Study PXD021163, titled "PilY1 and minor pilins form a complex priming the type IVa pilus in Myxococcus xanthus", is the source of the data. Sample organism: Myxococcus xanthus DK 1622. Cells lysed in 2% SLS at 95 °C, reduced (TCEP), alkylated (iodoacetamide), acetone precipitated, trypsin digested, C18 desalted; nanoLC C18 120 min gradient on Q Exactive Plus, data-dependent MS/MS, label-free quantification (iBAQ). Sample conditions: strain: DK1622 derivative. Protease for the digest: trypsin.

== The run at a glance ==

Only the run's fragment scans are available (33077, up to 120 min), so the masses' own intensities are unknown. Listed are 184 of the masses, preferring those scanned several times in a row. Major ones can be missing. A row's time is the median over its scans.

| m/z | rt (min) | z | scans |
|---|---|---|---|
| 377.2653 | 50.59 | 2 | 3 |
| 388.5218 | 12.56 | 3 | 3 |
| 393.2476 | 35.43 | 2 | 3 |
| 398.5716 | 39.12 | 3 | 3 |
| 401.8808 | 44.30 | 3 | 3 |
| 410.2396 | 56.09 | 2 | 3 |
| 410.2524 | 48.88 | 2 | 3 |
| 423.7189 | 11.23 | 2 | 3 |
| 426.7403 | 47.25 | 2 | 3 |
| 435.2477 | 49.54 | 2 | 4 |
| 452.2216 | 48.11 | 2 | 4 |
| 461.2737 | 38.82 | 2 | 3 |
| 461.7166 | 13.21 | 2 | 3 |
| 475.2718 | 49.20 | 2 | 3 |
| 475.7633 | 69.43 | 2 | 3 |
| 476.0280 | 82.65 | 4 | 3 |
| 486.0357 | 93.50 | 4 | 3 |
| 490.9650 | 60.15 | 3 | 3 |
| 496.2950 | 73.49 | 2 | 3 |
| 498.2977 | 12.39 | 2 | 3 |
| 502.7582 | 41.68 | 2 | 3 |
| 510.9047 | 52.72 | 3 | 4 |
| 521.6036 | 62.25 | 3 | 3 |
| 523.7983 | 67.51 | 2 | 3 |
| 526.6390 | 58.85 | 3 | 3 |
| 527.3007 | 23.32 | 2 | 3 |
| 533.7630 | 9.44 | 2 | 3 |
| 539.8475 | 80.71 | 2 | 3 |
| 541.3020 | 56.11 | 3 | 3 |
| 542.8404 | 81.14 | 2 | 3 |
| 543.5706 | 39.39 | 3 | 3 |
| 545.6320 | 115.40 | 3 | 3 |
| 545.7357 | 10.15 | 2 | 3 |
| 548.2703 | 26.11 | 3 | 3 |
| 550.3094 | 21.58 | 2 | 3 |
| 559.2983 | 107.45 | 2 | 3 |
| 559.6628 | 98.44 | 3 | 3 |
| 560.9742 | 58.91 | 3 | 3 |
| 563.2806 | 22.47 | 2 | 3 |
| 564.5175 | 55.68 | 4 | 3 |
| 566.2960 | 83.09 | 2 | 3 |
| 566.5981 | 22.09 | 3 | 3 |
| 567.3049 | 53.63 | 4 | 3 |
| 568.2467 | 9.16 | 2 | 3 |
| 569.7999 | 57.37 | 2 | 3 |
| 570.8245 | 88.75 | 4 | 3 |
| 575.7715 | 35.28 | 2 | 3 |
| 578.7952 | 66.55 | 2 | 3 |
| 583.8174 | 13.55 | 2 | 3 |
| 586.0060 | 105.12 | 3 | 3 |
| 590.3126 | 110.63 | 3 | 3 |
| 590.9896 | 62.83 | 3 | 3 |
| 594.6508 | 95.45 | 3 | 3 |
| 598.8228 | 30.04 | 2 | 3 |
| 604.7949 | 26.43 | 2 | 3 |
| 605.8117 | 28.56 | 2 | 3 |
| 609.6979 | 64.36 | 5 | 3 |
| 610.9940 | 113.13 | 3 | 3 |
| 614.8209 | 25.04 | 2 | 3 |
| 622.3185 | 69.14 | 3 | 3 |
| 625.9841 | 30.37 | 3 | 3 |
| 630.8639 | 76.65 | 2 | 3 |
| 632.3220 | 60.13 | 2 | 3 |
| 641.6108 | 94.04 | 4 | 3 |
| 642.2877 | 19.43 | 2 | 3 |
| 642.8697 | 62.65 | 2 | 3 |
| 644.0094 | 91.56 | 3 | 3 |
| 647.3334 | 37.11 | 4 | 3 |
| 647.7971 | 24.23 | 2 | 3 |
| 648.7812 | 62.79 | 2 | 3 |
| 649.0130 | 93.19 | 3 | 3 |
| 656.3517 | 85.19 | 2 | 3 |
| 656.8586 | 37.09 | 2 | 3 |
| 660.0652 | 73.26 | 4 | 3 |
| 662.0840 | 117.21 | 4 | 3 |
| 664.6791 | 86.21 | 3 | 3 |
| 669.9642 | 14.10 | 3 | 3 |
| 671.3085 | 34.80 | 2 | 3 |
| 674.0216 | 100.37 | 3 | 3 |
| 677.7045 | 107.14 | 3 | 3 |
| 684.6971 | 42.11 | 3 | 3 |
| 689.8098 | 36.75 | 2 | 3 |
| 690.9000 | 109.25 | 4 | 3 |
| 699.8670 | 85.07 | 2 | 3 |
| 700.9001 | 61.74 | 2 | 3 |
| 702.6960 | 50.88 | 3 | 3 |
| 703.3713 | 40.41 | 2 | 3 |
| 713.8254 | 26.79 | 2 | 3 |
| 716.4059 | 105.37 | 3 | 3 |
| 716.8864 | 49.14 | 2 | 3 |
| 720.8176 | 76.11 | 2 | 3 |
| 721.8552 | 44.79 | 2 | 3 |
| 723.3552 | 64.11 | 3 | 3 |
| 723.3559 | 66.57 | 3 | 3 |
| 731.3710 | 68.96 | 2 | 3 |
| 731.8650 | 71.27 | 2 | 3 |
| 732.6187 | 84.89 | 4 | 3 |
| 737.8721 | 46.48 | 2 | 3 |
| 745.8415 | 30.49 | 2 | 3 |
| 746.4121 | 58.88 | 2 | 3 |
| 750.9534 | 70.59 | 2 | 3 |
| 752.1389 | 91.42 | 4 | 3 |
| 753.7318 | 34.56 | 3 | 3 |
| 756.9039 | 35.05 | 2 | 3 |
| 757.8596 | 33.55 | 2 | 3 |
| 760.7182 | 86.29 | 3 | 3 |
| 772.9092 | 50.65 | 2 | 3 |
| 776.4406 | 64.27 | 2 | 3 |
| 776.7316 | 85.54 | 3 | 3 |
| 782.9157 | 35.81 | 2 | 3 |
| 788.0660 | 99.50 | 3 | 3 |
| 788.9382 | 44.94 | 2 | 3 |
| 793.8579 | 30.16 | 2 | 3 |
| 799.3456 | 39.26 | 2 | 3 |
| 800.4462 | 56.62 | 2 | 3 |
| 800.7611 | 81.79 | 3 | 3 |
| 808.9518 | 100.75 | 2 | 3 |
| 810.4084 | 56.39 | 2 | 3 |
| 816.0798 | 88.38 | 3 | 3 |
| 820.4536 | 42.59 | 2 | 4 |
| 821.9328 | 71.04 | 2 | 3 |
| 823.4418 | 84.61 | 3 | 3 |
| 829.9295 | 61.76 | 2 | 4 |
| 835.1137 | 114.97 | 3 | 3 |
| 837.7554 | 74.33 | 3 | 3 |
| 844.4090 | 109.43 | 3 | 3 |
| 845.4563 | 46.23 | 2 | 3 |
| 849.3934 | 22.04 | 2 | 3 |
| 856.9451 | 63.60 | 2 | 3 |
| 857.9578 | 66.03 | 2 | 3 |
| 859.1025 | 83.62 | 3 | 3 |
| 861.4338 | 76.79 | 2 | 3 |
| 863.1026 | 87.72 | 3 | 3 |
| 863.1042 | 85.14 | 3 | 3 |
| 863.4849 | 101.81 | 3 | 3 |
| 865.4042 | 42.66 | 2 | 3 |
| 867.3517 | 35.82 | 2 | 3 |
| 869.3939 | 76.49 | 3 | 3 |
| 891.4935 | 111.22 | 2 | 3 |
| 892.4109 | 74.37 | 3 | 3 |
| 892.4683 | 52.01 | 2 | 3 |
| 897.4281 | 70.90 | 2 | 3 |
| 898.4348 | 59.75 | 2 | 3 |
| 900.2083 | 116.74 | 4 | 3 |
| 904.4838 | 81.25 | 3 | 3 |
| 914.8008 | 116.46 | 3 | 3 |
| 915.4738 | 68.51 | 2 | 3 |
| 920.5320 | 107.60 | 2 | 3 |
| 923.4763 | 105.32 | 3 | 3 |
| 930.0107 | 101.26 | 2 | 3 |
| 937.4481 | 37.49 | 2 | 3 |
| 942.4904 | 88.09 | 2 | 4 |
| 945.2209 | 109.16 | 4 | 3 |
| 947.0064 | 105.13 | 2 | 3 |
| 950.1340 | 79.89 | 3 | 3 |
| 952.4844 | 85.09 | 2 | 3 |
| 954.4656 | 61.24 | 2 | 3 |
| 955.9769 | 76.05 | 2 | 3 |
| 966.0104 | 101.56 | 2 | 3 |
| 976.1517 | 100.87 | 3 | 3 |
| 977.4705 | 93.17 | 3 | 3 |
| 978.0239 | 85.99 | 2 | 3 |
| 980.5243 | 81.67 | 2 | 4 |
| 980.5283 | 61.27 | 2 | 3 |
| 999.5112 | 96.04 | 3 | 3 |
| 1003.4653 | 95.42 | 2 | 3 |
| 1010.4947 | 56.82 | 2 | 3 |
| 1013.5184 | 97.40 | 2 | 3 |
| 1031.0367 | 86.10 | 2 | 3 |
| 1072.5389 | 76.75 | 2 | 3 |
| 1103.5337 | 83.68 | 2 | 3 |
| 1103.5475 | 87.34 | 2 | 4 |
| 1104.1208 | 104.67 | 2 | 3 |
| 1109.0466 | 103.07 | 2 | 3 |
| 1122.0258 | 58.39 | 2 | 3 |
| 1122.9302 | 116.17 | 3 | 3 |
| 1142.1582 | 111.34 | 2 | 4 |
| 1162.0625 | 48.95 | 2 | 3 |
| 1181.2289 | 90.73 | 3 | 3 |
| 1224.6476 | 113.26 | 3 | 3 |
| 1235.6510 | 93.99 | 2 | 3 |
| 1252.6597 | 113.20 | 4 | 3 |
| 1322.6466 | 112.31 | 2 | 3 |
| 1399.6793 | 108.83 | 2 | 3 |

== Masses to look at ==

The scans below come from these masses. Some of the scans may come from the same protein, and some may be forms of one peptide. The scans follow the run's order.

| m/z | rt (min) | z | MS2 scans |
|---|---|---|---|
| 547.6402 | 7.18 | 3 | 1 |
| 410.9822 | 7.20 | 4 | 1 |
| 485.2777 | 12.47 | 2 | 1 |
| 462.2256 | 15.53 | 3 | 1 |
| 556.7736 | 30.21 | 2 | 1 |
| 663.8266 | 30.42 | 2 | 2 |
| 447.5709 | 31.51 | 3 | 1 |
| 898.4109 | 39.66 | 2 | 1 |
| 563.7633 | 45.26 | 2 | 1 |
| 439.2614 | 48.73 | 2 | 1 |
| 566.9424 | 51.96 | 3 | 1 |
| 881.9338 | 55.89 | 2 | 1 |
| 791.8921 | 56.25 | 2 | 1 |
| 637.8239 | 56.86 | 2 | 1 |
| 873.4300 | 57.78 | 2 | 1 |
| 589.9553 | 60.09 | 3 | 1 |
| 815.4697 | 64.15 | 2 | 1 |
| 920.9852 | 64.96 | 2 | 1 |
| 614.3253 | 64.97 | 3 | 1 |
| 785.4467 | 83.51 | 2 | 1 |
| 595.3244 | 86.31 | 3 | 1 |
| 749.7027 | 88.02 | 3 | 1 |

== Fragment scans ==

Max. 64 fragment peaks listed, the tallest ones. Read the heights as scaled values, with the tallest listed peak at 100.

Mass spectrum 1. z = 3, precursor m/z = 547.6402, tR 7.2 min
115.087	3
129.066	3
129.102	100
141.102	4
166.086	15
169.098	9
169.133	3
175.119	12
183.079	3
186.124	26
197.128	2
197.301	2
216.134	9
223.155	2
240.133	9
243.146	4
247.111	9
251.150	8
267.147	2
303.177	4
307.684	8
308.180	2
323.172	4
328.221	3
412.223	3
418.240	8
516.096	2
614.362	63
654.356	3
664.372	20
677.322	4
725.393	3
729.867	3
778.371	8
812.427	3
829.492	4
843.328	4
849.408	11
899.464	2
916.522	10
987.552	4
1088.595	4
Peptide: AGGKPAATASSKPVAATR
Estimated confidence: confident
Annotation: 175.12 is y1; 418.24 is y4; 614.36 is y6; 307.68 is y6++; 829.49 is y8; 916.52 is y9; 987.55 is y10; 1088.60 is y11; 664.37 is y14++; 129.07 is b2; 654.36 is b8; 725.39 is b9; 812.43 is b10; 899.46 is b11; 240.13 is int PAA; 243.15 is int GGK

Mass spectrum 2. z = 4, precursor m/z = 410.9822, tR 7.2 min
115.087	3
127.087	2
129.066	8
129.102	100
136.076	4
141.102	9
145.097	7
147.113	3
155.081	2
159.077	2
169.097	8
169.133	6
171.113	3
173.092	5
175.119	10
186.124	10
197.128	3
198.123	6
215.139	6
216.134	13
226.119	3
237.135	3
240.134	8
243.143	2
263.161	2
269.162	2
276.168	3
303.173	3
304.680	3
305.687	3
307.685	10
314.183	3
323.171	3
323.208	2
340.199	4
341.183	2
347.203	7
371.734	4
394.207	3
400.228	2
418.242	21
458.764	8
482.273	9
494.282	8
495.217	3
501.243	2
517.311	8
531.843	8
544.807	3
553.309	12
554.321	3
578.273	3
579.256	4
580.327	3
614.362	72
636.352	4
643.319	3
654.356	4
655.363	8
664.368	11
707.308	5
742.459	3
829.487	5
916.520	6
Same neutral mass as scan 1, at another charge and at about the same time. The peaks in common include scan 1's b8, y1, y4, y6, y6++, y8, y9 and y14++.
Peptide: AGGKPAATASSKPVAATR
Estimated confidence: confident
Annotation: 175.12 is y1; 276.17 is y2; 347.20 is y3; 418.24 is y4; 517.31 is y5; 614.36 is y6; 307.69 is y6++; 742.46 is y7; 371.73 is y7++; 829.49 is y8; 916.52 is y9; 458.76 is y9++; 494.28 is y10++; 544.81 is y11++; 580.33 is y12++; 664.37 is y14++; 129.07 is b2; 314.18 is b4; 482.27 is b6; 553.31 is b7; 654.36 is b8; 400.23 is y4-H2O; 655.36 is y14-H2O++; 394.21 is b5-NH3; 636.35 is b8-H2O; 141.10 is int PA-CO; 145.10 is int AT-CO; 155.08 is int AT-H2O; 159.08 is int AS; 169.10 is int PA; 169.13 is int PV-CO; 171.11 is int VA; 173.09 is int AT; 186.12 is int GK; 197.13 is int PV; 198.12 is int SK-H2O; 216.13 is int SK; 240.13 is int PAA; 243.14 is int GGK; 340.20 is int GGKP; 341.18 is int PAAT

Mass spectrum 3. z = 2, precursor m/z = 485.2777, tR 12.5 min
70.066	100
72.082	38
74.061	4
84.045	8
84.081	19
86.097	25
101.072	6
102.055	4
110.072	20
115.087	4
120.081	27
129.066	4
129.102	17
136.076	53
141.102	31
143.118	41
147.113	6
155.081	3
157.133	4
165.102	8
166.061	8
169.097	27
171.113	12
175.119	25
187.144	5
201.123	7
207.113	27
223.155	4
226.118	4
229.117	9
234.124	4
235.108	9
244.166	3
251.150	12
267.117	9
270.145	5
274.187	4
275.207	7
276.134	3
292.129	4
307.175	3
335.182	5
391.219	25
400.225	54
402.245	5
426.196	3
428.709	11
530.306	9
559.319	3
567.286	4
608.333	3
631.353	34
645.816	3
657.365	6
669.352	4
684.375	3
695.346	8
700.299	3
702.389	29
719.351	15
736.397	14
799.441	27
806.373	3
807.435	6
Peptide: AVPATQQVR
Estimated confidence: confident
Annotation: 175.12 is y1; 274.19 is y2; 402.25 is y3; 530.31 is y4; 631.35 is y5; 702.39 is y6; 799.44 is y7; 400.23 is y7++; 171.11 is b2; 307.18 is y5-H2O++; 684.38 is y6-H2O; 391.22 is y7-H2O++; 143.12 is a2; 141.10 is int PA-CO; 169.10 is int PA; 270.15 is int PAT; 70.07 is P immonium; 72.08 is V immonium; 74.06 is T immonium; 84.05 is Q-NH3 immonium; 101.07 is Q immonium

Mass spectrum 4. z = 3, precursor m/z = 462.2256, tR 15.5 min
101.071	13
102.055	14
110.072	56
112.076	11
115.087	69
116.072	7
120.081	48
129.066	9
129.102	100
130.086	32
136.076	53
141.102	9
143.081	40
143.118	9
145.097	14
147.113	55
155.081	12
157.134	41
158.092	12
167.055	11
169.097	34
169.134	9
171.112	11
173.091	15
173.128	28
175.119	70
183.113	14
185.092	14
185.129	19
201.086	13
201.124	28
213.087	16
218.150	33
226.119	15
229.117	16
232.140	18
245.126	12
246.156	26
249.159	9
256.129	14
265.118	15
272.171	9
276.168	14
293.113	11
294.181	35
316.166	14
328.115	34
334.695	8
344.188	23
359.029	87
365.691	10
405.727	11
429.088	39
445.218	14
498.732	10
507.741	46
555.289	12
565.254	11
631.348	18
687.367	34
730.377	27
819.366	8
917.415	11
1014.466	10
Peptide: AALDPDDPKDEAK
Estimated confidence: confident
Annotation: 147.11 is y1; 218.15 is y2; 687.37 is y6; 344.19 is y6++; 917.42 is y8; 1014.47 is y9; 507.74 is y9++; 565.25 is y10++; 143.08 is b2; 129.10 is y1-H2O; 130.09 is y1-NH3; 201.12 is y2-NH3; 498.73 is y9-H2O++; 115.09 is a2; 328.12 is int DPD; 102.06 is E immonium

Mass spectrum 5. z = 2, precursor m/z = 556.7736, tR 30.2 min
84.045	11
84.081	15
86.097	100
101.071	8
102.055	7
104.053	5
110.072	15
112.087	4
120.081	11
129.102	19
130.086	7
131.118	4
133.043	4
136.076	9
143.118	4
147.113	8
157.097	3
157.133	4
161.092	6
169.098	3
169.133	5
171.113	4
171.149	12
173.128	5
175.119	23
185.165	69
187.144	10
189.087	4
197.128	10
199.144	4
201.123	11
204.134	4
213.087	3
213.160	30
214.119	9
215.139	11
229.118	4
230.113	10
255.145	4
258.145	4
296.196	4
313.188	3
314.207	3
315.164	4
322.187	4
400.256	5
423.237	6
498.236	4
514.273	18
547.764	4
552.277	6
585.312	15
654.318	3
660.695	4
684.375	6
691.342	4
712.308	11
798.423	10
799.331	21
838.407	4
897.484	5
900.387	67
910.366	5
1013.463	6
Peptide: VLTSC[+57.0215]ETFR
Estimated confidence: confident
Annotation: 175.12 is y1; 322.19 is y2; 423.24 is y3; 552.28 is y4; 712.31 is y5; 900.39 is y7; 1013.46 is y8; 213.16 is b2; 314.21 is b3; 498.24 is y8-H2O++; 296.20 is b3-H2O; 185.17 is a2; 547.76 is prec-H2O++; 161.09 is int TS-CO; 187.14 is int LT-CO; 189.09 is int TS; 197.13 is int LT-H2O; 215.14 is int LT; 84.05 is E-H2O immonium; 86.10 is L/I immonium; 102.06 is E immonium; 112.09 is R-NH3 immonium; 120.08 is F immonium; 133.04 is C(cam) immonium

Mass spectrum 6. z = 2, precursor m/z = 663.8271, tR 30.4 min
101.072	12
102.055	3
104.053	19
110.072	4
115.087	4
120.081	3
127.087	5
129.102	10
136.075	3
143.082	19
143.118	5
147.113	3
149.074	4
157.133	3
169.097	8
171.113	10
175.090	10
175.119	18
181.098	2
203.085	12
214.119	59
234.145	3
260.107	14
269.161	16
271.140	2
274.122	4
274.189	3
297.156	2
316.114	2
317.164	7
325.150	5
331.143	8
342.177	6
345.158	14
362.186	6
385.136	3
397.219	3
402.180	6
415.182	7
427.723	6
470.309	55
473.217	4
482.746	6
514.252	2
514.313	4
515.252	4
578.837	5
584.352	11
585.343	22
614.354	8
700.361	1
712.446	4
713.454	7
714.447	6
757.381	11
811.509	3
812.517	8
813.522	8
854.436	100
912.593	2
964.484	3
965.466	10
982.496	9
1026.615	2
Peptide: AAAMQPGDDPVVR
Estimated confidence: confident
Annotation: 175.12 is y1; 274.19 is y2; 470.31 is y4; 700.36 is y6; 757.38 is y7; 854.44 is y8; 427.72 is y8++; 982.50 is y9; 143.08 is b2; 214.12 is b3; 345.16 is b4; 473.22 is b5; 964.48 is y9-H2O; 965.47 is y9-NH3; 482.75 is y9-H2O++; 115.09 is a2; 317.16 is a4; 175.09 is int AM-CO; 203.09 is int AM; 260.11 is int MQ; 274.12 is int AAM; 331.14 is int AMQ; 385.14 is int PGDD; 402.18 is int AAMQ; 101.07 is Q immonium; 104.05 is M immonium
Probably co-isolated: VAEDVVKPALQR, 2+, precursor 662.88. Ions: 171.11 is b2; 415.18 is b4; 514.25 is b5; 584.35 is y5; 712.45 is y6; 811.51 is y7

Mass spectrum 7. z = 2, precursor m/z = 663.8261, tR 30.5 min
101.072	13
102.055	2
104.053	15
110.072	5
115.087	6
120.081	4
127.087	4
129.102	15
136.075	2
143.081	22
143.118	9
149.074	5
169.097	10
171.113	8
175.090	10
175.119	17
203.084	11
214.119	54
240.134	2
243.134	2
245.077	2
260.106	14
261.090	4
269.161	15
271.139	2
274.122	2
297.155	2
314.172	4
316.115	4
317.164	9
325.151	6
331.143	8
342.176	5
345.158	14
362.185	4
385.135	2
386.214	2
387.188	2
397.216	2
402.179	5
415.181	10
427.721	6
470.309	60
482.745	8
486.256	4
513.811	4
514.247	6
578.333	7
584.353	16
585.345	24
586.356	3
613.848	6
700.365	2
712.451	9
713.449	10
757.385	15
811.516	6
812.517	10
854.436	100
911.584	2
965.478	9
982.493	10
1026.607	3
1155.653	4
Same precursor as scan 6 and at about the same time. Shared peaks include scan 6's b4, y1, y4, y6, y7, y8, y8++ and y9.
Peptide: AAAMQPGDDPVVR
Estimated confidence: confident
Annotation: 175.12 is y1; 470.31 is y4; 700.37 is y6; 757.39 is y7; 854.44 is y8; 427.72 is y8++; 982.49 is y9; 143.08 is b2; 214.12 is b3; 345.16 is b4; 342.18 is y6-NH3++; 965.48 is y9-NH3; 482.75 is y9-H2O++; 115.09 is a2; 317.16 is a4; 175.09 is int AM-CO; 203.08 is int AM; 260.11 is int MQ; 274.12 is int AAM; 331.14 is int AMQ; 385.14 is int PGDD; 402.18 is int AAMQ; 101.07 is Q immonium; 104.05 is M immonium
Probably co-isolated: VAEDVVKPALQR, 2+, precursor 662.88. Ions: 171.11 is b2; 415.18 is b4; 514.25 is b5; 584.35 is y5; 712.45 is y6; 811.52 is y7

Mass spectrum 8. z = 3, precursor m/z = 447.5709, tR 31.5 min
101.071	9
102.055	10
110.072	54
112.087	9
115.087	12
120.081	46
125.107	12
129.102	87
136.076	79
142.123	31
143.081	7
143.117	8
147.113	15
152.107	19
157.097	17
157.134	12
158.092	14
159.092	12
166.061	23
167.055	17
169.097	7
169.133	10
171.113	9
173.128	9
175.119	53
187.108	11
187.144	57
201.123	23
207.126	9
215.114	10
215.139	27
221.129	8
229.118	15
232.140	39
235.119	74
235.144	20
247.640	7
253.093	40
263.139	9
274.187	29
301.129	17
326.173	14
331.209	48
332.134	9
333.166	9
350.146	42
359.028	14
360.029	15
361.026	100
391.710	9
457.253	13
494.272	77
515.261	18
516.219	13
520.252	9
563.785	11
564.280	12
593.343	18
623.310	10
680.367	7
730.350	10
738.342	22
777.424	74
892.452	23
Peptide: LTPHDPSVYVGR
Estimated confidence: confident
Annotation: 175.12 is y1; 232.14 is y2; 331.21 is y3; 494.27 is y4; 247.64 is y4++; 593.34 is y5; 680.37 is y6; 777.42 is y7; 892.45 is y8; 515.26 is y9++; 563.79 is y10++; 215.14 is b2; 564.28 is b5; 158.09 is y1-NH3; 215.11 is y2-NH3; 730.35 is b7-H2O; 187.14 is a2; 129.10 is int VG-CO; 157.10 is int VG; 169.10 is int SV-H2O; 187.11 is int SV; 207.13 is int PH-CO; 235.12 is int PH; 235.14 is int VY-CO; 253.09 is int HD; 263.14 is int VY; 350.15 is int PHD; 110.07 is H immonium; 112.09 is R-NH3 immonium; 136.08 is Y immonium

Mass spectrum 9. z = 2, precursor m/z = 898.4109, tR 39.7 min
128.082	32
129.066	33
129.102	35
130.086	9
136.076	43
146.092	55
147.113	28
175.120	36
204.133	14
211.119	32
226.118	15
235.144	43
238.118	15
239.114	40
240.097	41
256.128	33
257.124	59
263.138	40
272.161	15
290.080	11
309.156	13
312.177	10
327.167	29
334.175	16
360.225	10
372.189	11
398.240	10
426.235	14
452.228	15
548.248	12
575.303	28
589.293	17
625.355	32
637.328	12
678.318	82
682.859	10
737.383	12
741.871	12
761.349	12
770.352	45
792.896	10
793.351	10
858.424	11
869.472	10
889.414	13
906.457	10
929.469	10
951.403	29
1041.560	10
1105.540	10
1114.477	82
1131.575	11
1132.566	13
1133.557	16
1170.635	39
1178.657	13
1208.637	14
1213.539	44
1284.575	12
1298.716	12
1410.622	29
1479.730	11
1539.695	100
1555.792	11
Peptide: QQPGTAVYC[+57.0215]TDLDAEK
Estimated confidence: fairly confident
Annotation: 147.11 is y1; 575.30 is y5; 951.40 is y8; 1114.48 is y9; 1213.54 is y10; 1284.58 is y11; 1539.70 is y14; 770.35 is y14++; 257.12 is b2; 129.10 is y1-H2O; 130.09 is y1-NH3; 761.35 is y14-H2O++; 239.11 is b2-H2O; 240.10 is b2-NH3; 889.41 is prec-H2O++; 238.12 is int PGT-H2O; 256.13 is int PGT; 272.16 is int TAV; 327.17 is int PGTA; 334.18 is int AVY; 426.24 is int PGTAV; 589.29 is int PGTAVY; 136.08 is Y immonium

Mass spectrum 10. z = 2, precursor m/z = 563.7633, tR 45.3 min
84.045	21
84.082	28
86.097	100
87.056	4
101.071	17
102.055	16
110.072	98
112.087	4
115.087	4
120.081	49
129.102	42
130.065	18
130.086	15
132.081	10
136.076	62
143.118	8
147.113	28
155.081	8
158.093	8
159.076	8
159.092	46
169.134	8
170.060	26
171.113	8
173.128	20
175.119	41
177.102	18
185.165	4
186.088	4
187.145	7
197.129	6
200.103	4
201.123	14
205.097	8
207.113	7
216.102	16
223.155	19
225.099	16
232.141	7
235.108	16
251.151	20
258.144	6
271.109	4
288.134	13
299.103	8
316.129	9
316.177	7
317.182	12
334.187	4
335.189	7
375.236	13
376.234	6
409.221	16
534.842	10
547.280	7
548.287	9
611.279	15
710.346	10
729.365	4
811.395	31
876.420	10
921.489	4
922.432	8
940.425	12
Peptide: WETVSDFSR
Estimated confidence: confident
Annotation: 175.12 is y1; 409.22 is y3; 611.28 is y5; 710.35 is y6; 811.40 is y7; 316.13 is b2; 158.09 is y1-NH3; 922.43 is y8-H2O; 288.13 is a2; 84.05 is E-H2O immonium; 102.06 is E immonium; 112.09 is R-NH3 immonium; 120.08 is F immonium; 159.09 is W immonium

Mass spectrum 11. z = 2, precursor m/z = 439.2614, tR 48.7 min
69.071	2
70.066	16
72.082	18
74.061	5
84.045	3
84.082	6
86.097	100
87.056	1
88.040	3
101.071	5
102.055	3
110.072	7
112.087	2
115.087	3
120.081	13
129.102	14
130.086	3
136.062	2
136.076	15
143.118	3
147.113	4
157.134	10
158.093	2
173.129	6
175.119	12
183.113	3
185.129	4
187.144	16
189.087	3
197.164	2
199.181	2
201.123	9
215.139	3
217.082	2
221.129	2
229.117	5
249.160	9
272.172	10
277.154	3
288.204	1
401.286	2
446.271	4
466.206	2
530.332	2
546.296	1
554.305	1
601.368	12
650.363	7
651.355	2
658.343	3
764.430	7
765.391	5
Peptide: IYAELLR
Estimated confidence: confident
Annotation: 175.12 is y1; 288.20 is y2; 401.29 is y3; 530.33 is y4; 601.37 is y5; 764.43 is y6; 277.15 is b2; 158.09 is y1-NH3; 249.16 is a2; 84.05 is E-H2O immonium; 86.10 is L/I immonium; 102.06 is E immonium; 112.09 is R-NH3 immonium; 136.08 is Y immonium

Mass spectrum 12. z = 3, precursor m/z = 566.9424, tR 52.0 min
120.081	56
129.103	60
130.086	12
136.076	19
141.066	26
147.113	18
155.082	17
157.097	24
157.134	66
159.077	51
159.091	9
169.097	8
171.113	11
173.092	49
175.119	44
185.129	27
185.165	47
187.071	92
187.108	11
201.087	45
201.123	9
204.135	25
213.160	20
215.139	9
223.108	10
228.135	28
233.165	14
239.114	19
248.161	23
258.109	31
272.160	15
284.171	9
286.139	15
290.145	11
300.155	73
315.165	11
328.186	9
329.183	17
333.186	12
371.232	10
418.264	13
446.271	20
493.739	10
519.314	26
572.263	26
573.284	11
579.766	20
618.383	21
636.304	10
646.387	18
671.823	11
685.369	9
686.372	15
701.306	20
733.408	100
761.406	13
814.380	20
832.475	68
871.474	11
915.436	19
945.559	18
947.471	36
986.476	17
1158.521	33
Peptide: AEGVALGDATLEHMER
Estimated confidence: confident
Annotation: 175.12 is y1; 572.26 is y4; 701.31 is y5; 814.38 is y6; 915.44 is y7; 986.48 is y8; 493.74 is y8++; 1158.52 is y10; 579.77 is y10++; 636.30 is y11++; 671.82 is y12++; 201.09 is b2; 258.11 is b3; 173.09 is a2; 228.14 is int GVA; 286.14 is int EGV
Probably co-isolated: GELVDVTGITK, 2+, precursor 566.32. Ions: 147.11 is y1; 187.07 is b2; 248.16 is y2; 300.16 is b3; 418.26 is y4; 519.31 is y5; 618.38 is y6; 733.41 is y7; 832.48 is y8; 945.56 is y9

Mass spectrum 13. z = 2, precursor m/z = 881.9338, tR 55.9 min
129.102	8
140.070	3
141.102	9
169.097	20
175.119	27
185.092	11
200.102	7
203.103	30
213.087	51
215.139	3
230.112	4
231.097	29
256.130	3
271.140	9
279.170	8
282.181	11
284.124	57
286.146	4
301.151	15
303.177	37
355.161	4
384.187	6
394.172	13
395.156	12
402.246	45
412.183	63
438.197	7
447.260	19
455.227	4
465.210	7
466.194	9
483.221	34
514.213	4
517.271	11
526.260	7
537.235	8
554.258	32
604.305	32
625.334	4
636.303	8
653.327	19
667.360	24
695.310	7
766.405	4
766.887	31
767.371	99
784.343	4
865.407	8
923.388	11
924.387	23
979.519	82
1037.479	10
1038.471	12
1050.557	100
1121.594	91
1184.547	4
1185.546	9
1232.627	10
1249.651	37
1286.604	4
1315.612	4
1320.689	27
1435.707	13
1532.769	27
Peptide: TEPDAQAAVLYSDVGAR
Estimated confidence: confident
Annotation: 175.12 is y1; 303.18 is y3; 402.25 is y4; 517.27 is y5; 604.31 is y6; 767.37 is y7; 979.52 is y9; 1050.56 is y10; 1121.59 is y11; 1249.65 is y12; 625.33 is y12++; 1320.69 is y13; 1435.71 is y14; 1532.77 is y15; 766.89 is y15++; 231.10 is b2; 514.21 is b5; 784.34 is b8; 1232.63 is y12-NH3; 213.09 is b2-H2O; 865.41 is b9-H2O; 203.10 is a2; 200.10 is int AQ; 271.14 is int AQA; 284.12 is int PDA; 412.18 is int PDAQ; 447.26 is int AVLY; 483.22 is int PDAQA; 554.26 is int PDAQAA

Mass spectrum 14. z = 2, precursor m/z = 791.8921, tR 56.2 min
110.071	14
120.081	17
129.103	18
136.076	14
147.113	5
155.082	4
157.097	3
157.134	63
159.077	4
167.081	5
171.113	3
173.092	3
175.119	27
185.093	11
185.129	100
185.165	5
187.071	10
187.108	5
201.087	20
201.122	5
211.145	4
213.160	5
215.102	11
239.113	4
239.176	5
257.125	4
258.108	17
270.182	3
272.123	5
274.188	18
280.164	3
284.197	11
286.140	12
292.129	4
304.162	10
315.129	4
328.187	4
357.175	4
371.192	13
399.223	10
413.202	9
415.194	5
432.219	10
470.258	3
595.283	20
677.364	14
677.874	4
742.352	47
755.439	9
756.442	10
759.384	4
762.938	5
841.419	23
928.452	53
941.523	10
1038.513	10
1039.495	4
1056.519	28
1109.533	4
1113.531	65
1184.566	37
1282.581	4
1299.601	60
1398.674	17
Peptide: ALVDAGQSVFYQER
Estimated confidence: fairly confident
Annotation: 175.12 is y1; 304.16 is y2; 432.22 is y3; 595.28 is y4; 742.35 is y5; 841.42 is y6; 928.45 is y7; 1056.52 is y8; 1113.53 is y9; 1184.57 is y10; 1299.60 is y11; 1398.67 is y12; 185.13 is b2; 284.20 is b3; 399.22 is b4; 470.26 is b5; 415.19 is y3-NH3; 1039.50 is y8-NH3; 1282.58 is y11-NH3; 157.13 is a2; 159.08 is int DA-CO; 185.17 is int LV-CO; 187.07 is int DA; 187.11 is int SV; 213.16 is int LV; 215.10 is int VD; 257.13 is int AGQ; 258.11 is int QE; 286.14 is int VDA; 292.13 is int YQ; 328.19 is int LVD; 120.08 is F immonium; 136.08 is Y immonium

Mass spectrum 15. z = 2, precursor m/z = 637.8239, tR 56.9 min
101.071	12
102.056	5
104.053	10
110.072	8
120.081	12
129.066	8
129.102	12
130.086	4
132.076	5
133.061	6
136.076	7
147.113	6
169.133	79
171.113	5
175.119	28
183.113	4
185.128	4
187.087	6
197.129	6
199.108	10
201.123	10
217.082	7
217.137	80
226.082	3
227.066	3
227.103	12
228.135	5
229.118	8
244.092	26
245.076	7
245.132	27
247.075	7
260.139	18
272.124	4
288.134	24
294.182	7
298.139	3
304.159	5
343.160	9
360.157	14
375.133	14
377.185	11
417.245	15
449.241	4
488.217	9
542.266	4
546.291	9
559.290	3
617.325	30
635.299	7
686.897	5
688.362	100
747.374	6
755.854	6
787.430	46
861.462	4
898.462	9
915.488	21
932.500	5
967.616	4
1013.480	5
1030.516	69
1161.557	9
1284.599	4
Peptide: LMDQVAAELER
Estimated confidence: confident
Annotation: 175.12 is y1; 304.16 is y2; 417.25 is y3; 546.29 is y4; 617.33 is y5; 688.36 is y6; 787.43 is y7; 915.49 is y8; 1030.52 is y9; 1161.56 is y10; 245.13 is b2; 360.16 is b3; 488.22 is b4; 898.46 is y8-NH3; 449.24 is y8-H2O++; 1013.48 is y9-NH3; 217.14 is a2; 171.11 is int VA; 228.14 is int QV; 244.09 is int DQ; 247.08 is int MD; 272.12 is int AAE; 343.16 is int DQV; 375.13 is int MDQ; 101.07 is Q immonium; 102.06 is E immonium; 104.05 is M immonium

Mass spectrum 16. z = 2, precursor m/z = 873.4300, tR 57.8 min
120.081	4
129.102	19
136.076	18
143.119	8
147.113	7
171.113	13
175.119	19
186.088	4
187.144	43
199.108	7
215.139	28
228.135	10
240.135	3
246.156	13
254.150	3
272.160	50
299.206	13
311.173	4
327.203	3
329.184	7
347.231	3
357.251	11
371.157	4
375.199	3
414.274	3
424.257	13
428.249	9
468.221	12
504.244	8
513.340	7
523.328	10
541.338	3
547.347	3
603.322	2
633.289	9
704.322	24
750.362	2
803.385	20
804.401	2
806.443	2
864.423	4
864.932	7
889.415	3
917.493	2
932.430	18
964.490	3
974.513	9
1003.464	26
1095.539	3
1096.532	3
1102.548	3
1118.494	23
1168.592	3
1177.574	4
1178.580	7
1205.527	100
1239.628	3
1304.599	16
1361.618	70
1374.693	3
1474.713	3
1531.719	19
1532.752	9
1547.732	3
Peptide: TLGLGVSDAEVAEEEAR
Estimated confidence: confident
Annotation: 175.12 is y1; 246.16 is y2; 375.20 is y3; 504.24 is y4; 633.29 is y5; 704.32 is y6; 803.39 is y7; 932.43 is y8; 1003.46 is y9; 1118.49 is y10; 1205.53 is y11; 1304.60 is y12; 1361.62 is y13; 1474.71 is y14; 1531.72 is y15; 215.14 is b2; 272.16 is b3; 541.34 is b6; 254.15 is b3-H2O; 424.26 is b5-H2O; 523.33 is b6-H2O; 187.14 is a2; 513.34 is a6; 864.42 is prec-H2O++; 143.12 is int LG-CO; 171.11 is int LG; 228.14 is int GLG; 327.20 is int GLGV; 864.93 is prec-H2O++ 13C

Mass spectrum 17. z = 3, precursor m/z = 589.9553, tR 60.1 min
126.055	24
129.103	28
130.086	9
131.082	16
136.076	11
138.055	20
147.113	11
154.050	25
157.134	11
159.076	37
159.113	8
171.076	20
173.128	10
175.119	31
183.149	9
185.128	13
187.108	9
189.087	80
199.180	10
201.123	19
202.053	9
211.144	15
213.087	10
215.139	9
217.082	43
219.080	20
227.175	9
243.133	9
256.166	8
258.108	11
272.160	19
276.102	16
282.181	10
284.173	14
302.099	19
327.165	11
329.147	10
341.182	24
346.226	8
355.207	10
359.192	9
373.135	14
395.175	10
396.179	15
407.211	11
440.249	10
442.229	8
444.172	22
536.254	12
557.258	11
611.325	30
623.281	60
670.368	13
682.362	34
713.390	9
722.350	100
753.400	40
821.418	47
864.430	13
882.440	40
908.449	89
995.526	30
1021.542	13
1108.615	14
Peptide: SEDDAAALLEAAGAQAHK
Estimated confidence: confident
Annotation: 147.11 is y1; 284.17 is y2; 355.21 is y3; 611.33 is y6; 682.36 is y7; 753.40 is y8; 882.44 is y9; 995.53 is y10; 1108.62 is y11; 217.08 is b2; 129.10 is y1-H2O; 130.09 is y1-NH3; 864.43 is y9-H2O; 189.09 is a2; 256.17 is int AAL; 258.11 is int DAA; 302.10 is int DDA; 329.15 is int DAAA; 373.14 is int DDAA
Probably co-isolated: SALSVVSEMTR, 2+, precursor 590.31. Ions: 159.08 is b2; 175.12 is y1; 272.16 is b3; 359.19 is b4; 623.28 is y5; 722.35 is y6; 821.42 is y7; 908.45 is y8

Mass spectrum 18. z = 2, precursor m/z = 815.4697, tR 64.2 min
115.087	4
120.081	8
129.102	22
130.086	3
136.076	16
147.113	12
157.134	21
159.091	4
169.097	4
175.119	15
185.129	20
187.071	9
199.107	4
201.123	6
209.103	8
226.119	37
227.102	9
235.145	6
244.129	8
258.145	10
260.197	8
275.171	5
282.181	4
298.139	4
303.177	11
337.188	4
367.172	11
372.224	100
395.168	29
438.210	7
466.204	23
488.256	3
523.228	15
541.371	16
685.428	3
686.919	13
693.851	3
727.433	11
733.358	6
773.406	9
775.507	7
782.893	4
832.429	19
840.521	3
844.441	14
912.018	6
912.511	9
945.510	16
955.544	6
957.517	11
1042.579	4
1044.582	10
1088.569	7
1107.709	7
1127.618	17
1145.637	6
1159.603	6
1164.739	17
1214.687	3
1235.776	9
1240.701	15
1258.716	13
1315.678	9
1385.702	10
Peptide: DAAHAGPIVIVTIPQK
Estimated confidence: confident
Annotation: 147.11 is y1; 275.17 is y2; 372.22 is y3; 685.43 is y6; 1107.71 is y10; 1164.74 is y11; 1235.78 is y12; 686.92 is y13++; 187.07 is b2; 395.17 is b4; 466.20 is b5; 523.23 is b6; 733.36 is b8; 832.43 is b9; 945.51 is b10; 1044.58 is b11; 1145.64 is b12; 1258.72 is b13; 129.10 is y1-H2O; 130.09 is y1-NH3; 258.15 is y2-NH3; 1127.62 is b12-H2O; 1240.70 is b13-H2O; 367.17 is a4; 438.21 is a5; 201.12 is int VT; 209.10 is int AH; 226.12 is int PQ

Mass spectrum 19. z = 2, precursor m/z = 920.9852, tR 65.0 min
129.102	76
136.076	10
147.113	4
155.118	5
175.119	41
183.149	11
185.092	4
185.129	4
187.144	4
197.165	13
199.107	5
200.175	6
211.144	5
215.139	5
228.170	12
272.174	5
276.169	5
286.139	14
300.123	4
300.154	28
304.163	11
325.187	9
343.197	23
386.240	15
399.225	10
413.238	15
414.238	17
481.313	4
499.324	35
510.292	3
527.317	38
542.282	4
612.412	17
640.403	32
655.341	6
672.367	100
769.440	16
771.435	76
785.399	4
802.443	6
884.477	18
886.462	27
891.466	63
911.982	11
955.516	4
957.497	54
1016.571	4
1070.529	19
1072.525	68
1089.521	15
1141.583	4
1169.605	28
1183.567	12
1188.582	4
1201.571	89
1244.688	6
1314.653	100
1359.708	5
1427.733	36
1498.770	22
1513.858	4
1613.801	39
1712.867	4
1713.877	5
Peptide: KVDALLEDADVPSALER
Estimated confidence: confident
Annotation: 175.12 is y1; 304.16 is y2; 672.37 is y6; 771.44 is y7; 886.46 is y8; 957.50 is y9; 1072.53 is y10; 1201.57 is y11; 1314.65 is y12; 1427.73 is y13; 1498.77 is y14; 1613.80 is y15; 1712.87 is y16; 228.17 is b2; 343.20 is b3; 414.24 is b4; 527.32 is b5; 640.40 is b6; 769.44 is b7; 884.48 is b8; 955.52 is b9; 1070.53 is b10; 1169.61 is b11; 655.34 is y6-NH3; 1183.57 is y11-H2O; 211.14 is b2-NH3; 325.19 is b3-H2O; 510.29 is b5-NH3; 200.18 is a2; 386.24 is a4; 499.32 is a5; 612.41 is a6; 911.98 is prec-H2O++; 185.09 is int PS; 185.13 is int AL; 286.14 is int VDA; 300.15 is int DAL; 399.23 is int VDAL; 413.24 is int DALL; 1713.88 is y16 13C

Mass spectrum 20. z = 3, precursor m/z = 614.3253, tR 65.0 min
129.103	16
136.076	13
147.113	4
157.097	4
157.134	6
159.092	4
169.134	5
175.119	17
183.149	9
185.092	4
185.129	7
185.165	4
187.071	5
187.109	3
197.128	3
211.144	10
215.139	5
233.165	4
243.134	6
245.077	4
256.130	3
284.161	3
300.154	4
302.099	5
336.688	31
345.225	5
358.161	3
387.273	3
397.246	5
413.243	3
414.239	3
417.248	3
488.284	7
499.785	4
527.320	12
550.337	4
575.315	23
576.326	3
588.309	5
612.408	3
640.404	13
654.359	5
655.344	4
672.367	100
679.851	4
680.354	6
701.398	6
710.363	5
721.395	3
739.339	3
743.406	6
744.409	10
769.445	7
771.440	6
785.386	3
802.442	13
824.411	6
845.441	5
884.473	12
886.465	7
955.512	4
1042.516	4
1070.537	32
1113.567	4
The same neutral mass as scan 19, in a different charge state and at about the same time. Recurring here: that scan's b7, b8, b9, b10, y1, y6, y7 and y8.
Peptide: KVDALLEDADVPSALER
Estimated confidence: confident
Annotation: 175.12 is y1; 417.25 is y3; 488.28 is y4; 575.32 is y5; 672.37 is y6; 336.69 is y6++; 771.44 is y7; 886.47 is y8; 414.24 is b4; 527.32 is b5; 640.40 is b6; 769.45 is b7; 884.47 is b8; 955.51 is b9; 1070.54 is b10; 654.36 is y6-H2O; 655.34 is y6-NH3; 211.14 is b2-NH3; 612.41 is a6; 157.10 is int PS-CO; 157.13 is int AL-CO; 169.13 is int VP-CO; 185.09 is int PS; 185.13 is int AL; 187.07 is int DA; 197.13 is int VP; 215.14 is int LE-CO; 243.13 is int LE; 245.08 is int ED; 256.13 is int PSA; 284.16 is int VPS; 300.15 is int DAL; 302.10 is int DAD; 358.16 is int LED; 413.24 is int DALL

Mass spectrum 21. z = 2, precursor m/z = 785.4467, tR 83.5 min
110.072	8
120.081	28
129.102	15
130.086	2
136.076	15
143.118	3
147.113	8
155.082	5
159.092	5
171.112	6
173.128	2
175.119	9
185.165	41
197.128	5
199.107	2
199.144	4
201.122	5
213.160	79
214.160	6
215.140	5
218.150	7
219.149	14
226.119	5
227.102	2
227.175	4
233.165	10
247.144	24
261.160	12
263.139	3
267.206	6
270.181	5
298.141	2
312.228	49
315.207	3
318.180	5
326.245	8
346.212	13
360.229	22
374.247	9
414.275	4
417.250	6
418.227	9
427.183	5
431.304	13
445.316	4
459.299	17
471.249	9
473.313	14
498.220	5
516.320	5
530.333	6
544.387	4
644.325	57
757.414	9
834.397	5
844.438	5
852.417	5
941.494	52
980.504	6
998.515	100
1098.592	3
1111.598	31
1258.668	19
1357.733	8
Peptide: LVVFLGPSLPEAEAK
Estimated confidence: confident
Annotation: 147.11 is y1; 218.15 is y2; 418.23 is y4; 644.33 is y6; 757.41 is y7; 844.44 is y8; 941.49 is y9; 471.25 is y9++; 998.52 is y10; 1111.60 is y11; 1258.67 is y12; 1357.73 is y13; 213.16 is b2; 312.23 is b3; 459.30 is b4; 129.10 is y1-H2O; 130.09 is y1-NH3; 201.12 is y2-NH3; 980.50 is y10-H2O; 185.17 is a2; 431.30 is a4; 143.12 is int LG-CO; 155.08 is int GP; 171.11 is int LG; 199.11 is int PE-CO; 199.14 is int VV; 219.15 is int VF-CO; 227.10 is int PE; 233.17 is int FL-CO; 247.14 is int VF; 261.16 is int FL; 298.14 is int PEA; 318.18 is int FLG; 346.21 is int VVF; 360.23 is int VFL; 417.25 is int VFLG; 427.18 is int PEAE; 498.22 is int PEAEA; 120.08 is F immonium

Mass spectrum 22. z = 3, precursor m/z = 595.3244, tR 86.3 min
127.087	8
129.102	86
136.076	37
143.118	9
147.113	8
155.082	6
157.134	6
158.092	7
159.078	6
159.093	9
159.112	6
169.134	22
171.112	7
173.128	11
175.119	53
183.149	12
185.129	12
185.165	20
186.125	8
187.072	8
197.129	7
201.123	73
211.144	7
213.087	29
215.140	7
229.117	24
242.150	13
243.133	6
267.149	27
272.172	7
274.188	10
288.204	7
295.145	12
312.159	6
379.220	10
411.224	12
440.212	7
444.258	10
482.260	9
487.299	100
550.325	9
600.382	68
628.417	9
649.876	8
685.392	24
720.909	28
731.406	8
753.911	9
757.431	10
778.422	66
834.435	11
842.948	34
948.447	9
Peptide: VEDAATVILDSIERPR
Estimated confidence: confident
Annotation: 175.12 is y1; 272.17 is y2; 757.43 is y6; 379.22 is y6++; 649.88 is y11++; 685.39 is y12++; 720.91 is y13++; 778.42 is y14++; 842.95 is y15++; 229.12 is b2; 158.09 is y1-NH3; 834.44 is y15-NH3++; 201.12 is a2

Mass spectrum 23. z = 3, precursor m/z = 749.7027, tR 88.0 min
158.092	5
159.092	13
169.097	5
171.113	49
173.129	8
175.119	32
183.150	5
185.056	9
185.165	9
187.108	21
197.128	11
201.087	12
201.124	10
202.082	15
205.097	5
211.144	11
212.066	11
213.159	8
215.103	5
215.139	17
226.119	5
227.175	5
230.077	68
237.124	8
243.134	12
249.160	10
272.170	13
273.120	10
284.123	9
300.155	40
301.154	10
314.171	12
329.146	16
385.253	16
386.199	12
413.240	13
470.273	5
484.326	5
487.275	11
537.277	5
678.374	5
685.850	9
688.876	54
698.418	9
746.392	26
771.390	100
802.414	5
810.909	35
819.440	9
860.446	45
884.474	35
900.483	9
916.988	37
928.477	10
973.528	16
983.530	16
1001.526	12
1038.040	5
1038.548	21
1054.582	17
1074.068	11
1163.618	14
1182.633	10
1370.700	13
Peptide: DNVNSALYGMQAVLPHFQSR
Estimated confidence: confident
Annotation: 175.12 is y1; 537.28 is y4; 771.39 is y6; 386.20 is y6++; 884.47 is y7; 1054.58 is y9; 1182.63 is y10; 1370.70 is y12; 685.85 is y12++; 230.08 is b2; 329.15 is b3; 158.09 is y1-NH3; 212.07 is b2-H2O; 202.08 is a2; 301.15 is a3; 273.12 is int NSA

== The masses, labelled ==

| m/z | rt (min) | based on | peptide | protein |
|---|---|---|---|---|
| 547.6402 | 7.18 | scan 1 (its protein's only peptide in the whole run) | AGGKPAATASSKPVAATR | Uncharacterized protein (Q1DCE7) (rests on one peptide) |
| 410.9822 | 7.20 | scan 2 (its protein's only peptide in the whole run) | AGGKPAATASSKPVAATR | Uncharacterized protein (Q1DCE7) (rests on one peptide) |
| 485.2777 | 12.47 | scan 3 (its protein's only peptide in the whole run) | AVPATQQVR | DUF962 domain-containing protein (Q1CWP6) (rests on one peptide) |
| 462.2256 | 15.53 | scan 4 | AALDPDDPKDEAK | Type III secretion low calcium response chaperone LcrH/SycD (Q1D9K0) |
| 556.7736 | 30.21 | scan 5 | VLTSC[+57.0215]ETFR | GNAT family N-acetyltransferase (Q1CZE5) |
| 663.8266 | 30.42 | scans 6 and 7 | AAAMQPGDDPVVR | Type III secretion low calcium response chaperone LcrH/SycD (Q1D9K0) |
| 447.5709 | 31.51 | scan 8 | LTPHDPSVYVGR | Type III secretion low calcium response chaperone LcrH/SycD (Q1D9K0) |
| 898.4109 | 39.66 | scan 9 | QQPGTAVYC[+57.0215]TDLDAEK | NADP oxidoreductase, coenzyme F420-dependent (Q1DAC0) |
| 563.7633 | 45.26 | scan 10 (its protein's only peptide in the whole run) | WETVSDFSR | Uncharacterized protein (Q1DE22) (rests on one peptide) |
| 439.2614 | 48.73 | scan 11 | IYAELLR | GNAT family N-acetyltransferase (Q1CZE5) |
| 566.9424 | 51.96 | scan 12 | AEGVALGDATLEHMER | Nucleoside triphosphate pyrophosphohydrolase (Q1D370) |
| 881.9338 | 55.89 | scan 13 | TEPDAQAAVLYSDVGAR | GNAT family N-acetyltransferase (Q1CZE5) |
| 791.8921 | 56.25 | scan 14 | ALVDAGQSVFYQER | TfuA-like core domain-containing protein (Q1D9Q5) |
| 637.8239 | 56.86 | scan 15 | LMDQVAAELER | GNAT family N-acetyltransferase (Q1CZE5) |
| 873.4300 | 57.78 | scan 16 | TLGLGVSDAEVAEEEAR | TfuA-like core domain-containing protein (Q1D9Q5) |
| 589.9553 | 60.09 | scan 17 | SEDDAAALLEAAGAQAHK | GNAT family N-acetyltransferase (Q1CZE5) |
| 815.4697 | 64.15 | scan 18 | DAAHAGPIVIVTIPQK | NADP oxidoreductase, coenzyme F420-dependent (Q1DAC0) |
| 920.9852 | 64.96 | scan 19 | KVDALLEDADVPSALER | GNAT family N-acetyltransferase (Q1CZE5) |
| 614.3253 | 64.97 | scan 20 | KVDALLEDADVPSALER | GNAT family N-acetyltransferase (Q1CZE5) |
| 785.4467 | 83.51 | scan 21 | LVVFLGPSLPEAEAK | TfuA-like core domain-containing protein (Q1D9Q5) |
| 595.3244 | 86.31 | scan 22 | VEDAATVILDSIERPR | Oxidoreductase, short chain dehydrogenase/reductase family (Q1D4P2) |
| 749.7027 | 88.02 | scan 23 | DNVNSALYGMQAVLPHFQSR | Oxidoreductase, short chain dehydrogenase/reductase family (Q1D4P2) |

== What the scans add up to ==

- Scans 4, 6, 7 and 8: 3 peptides of Type III secretion low calcium response chaperone LcrH/SycD (MXAN_2453, Q1D9K0). These scans cover residues 2-14, 103-114 and 134-146 of its 158 residues.
- Scans 5, 11, 13, 15, 17, 19 and 20: 6 peptides of GNAT family N-acetyltransferase (MXAN_6093, Q1CZE5). These scans cover residues 109-117, 155-182, 209-225, 251-257 and 293-310 of its 367 residues.
- Scans 9 and 18: 2 peptides of NADP oxidoreductase, coenzyme F420-dependent (MXAN_2180, Q1DAC0). These scans cover residues 53-68 and 186-201 of its 231 residues.
- Scans 14, 16 and 21: 3 peptides of TfuA-like core domain-containing protein (MXAN_2398, Q1D9Q5). These scans cover residues 8-22, 158-171 and 288-304 of its 387 residues.
- Scans 22 and 23: 2 peptides of Oxidoreductase, short chain dehydrogenase/reductase family (MXAN_4206, Q1D4P2). These scans cover residues 108-127 and 210-225 of its 253 residues.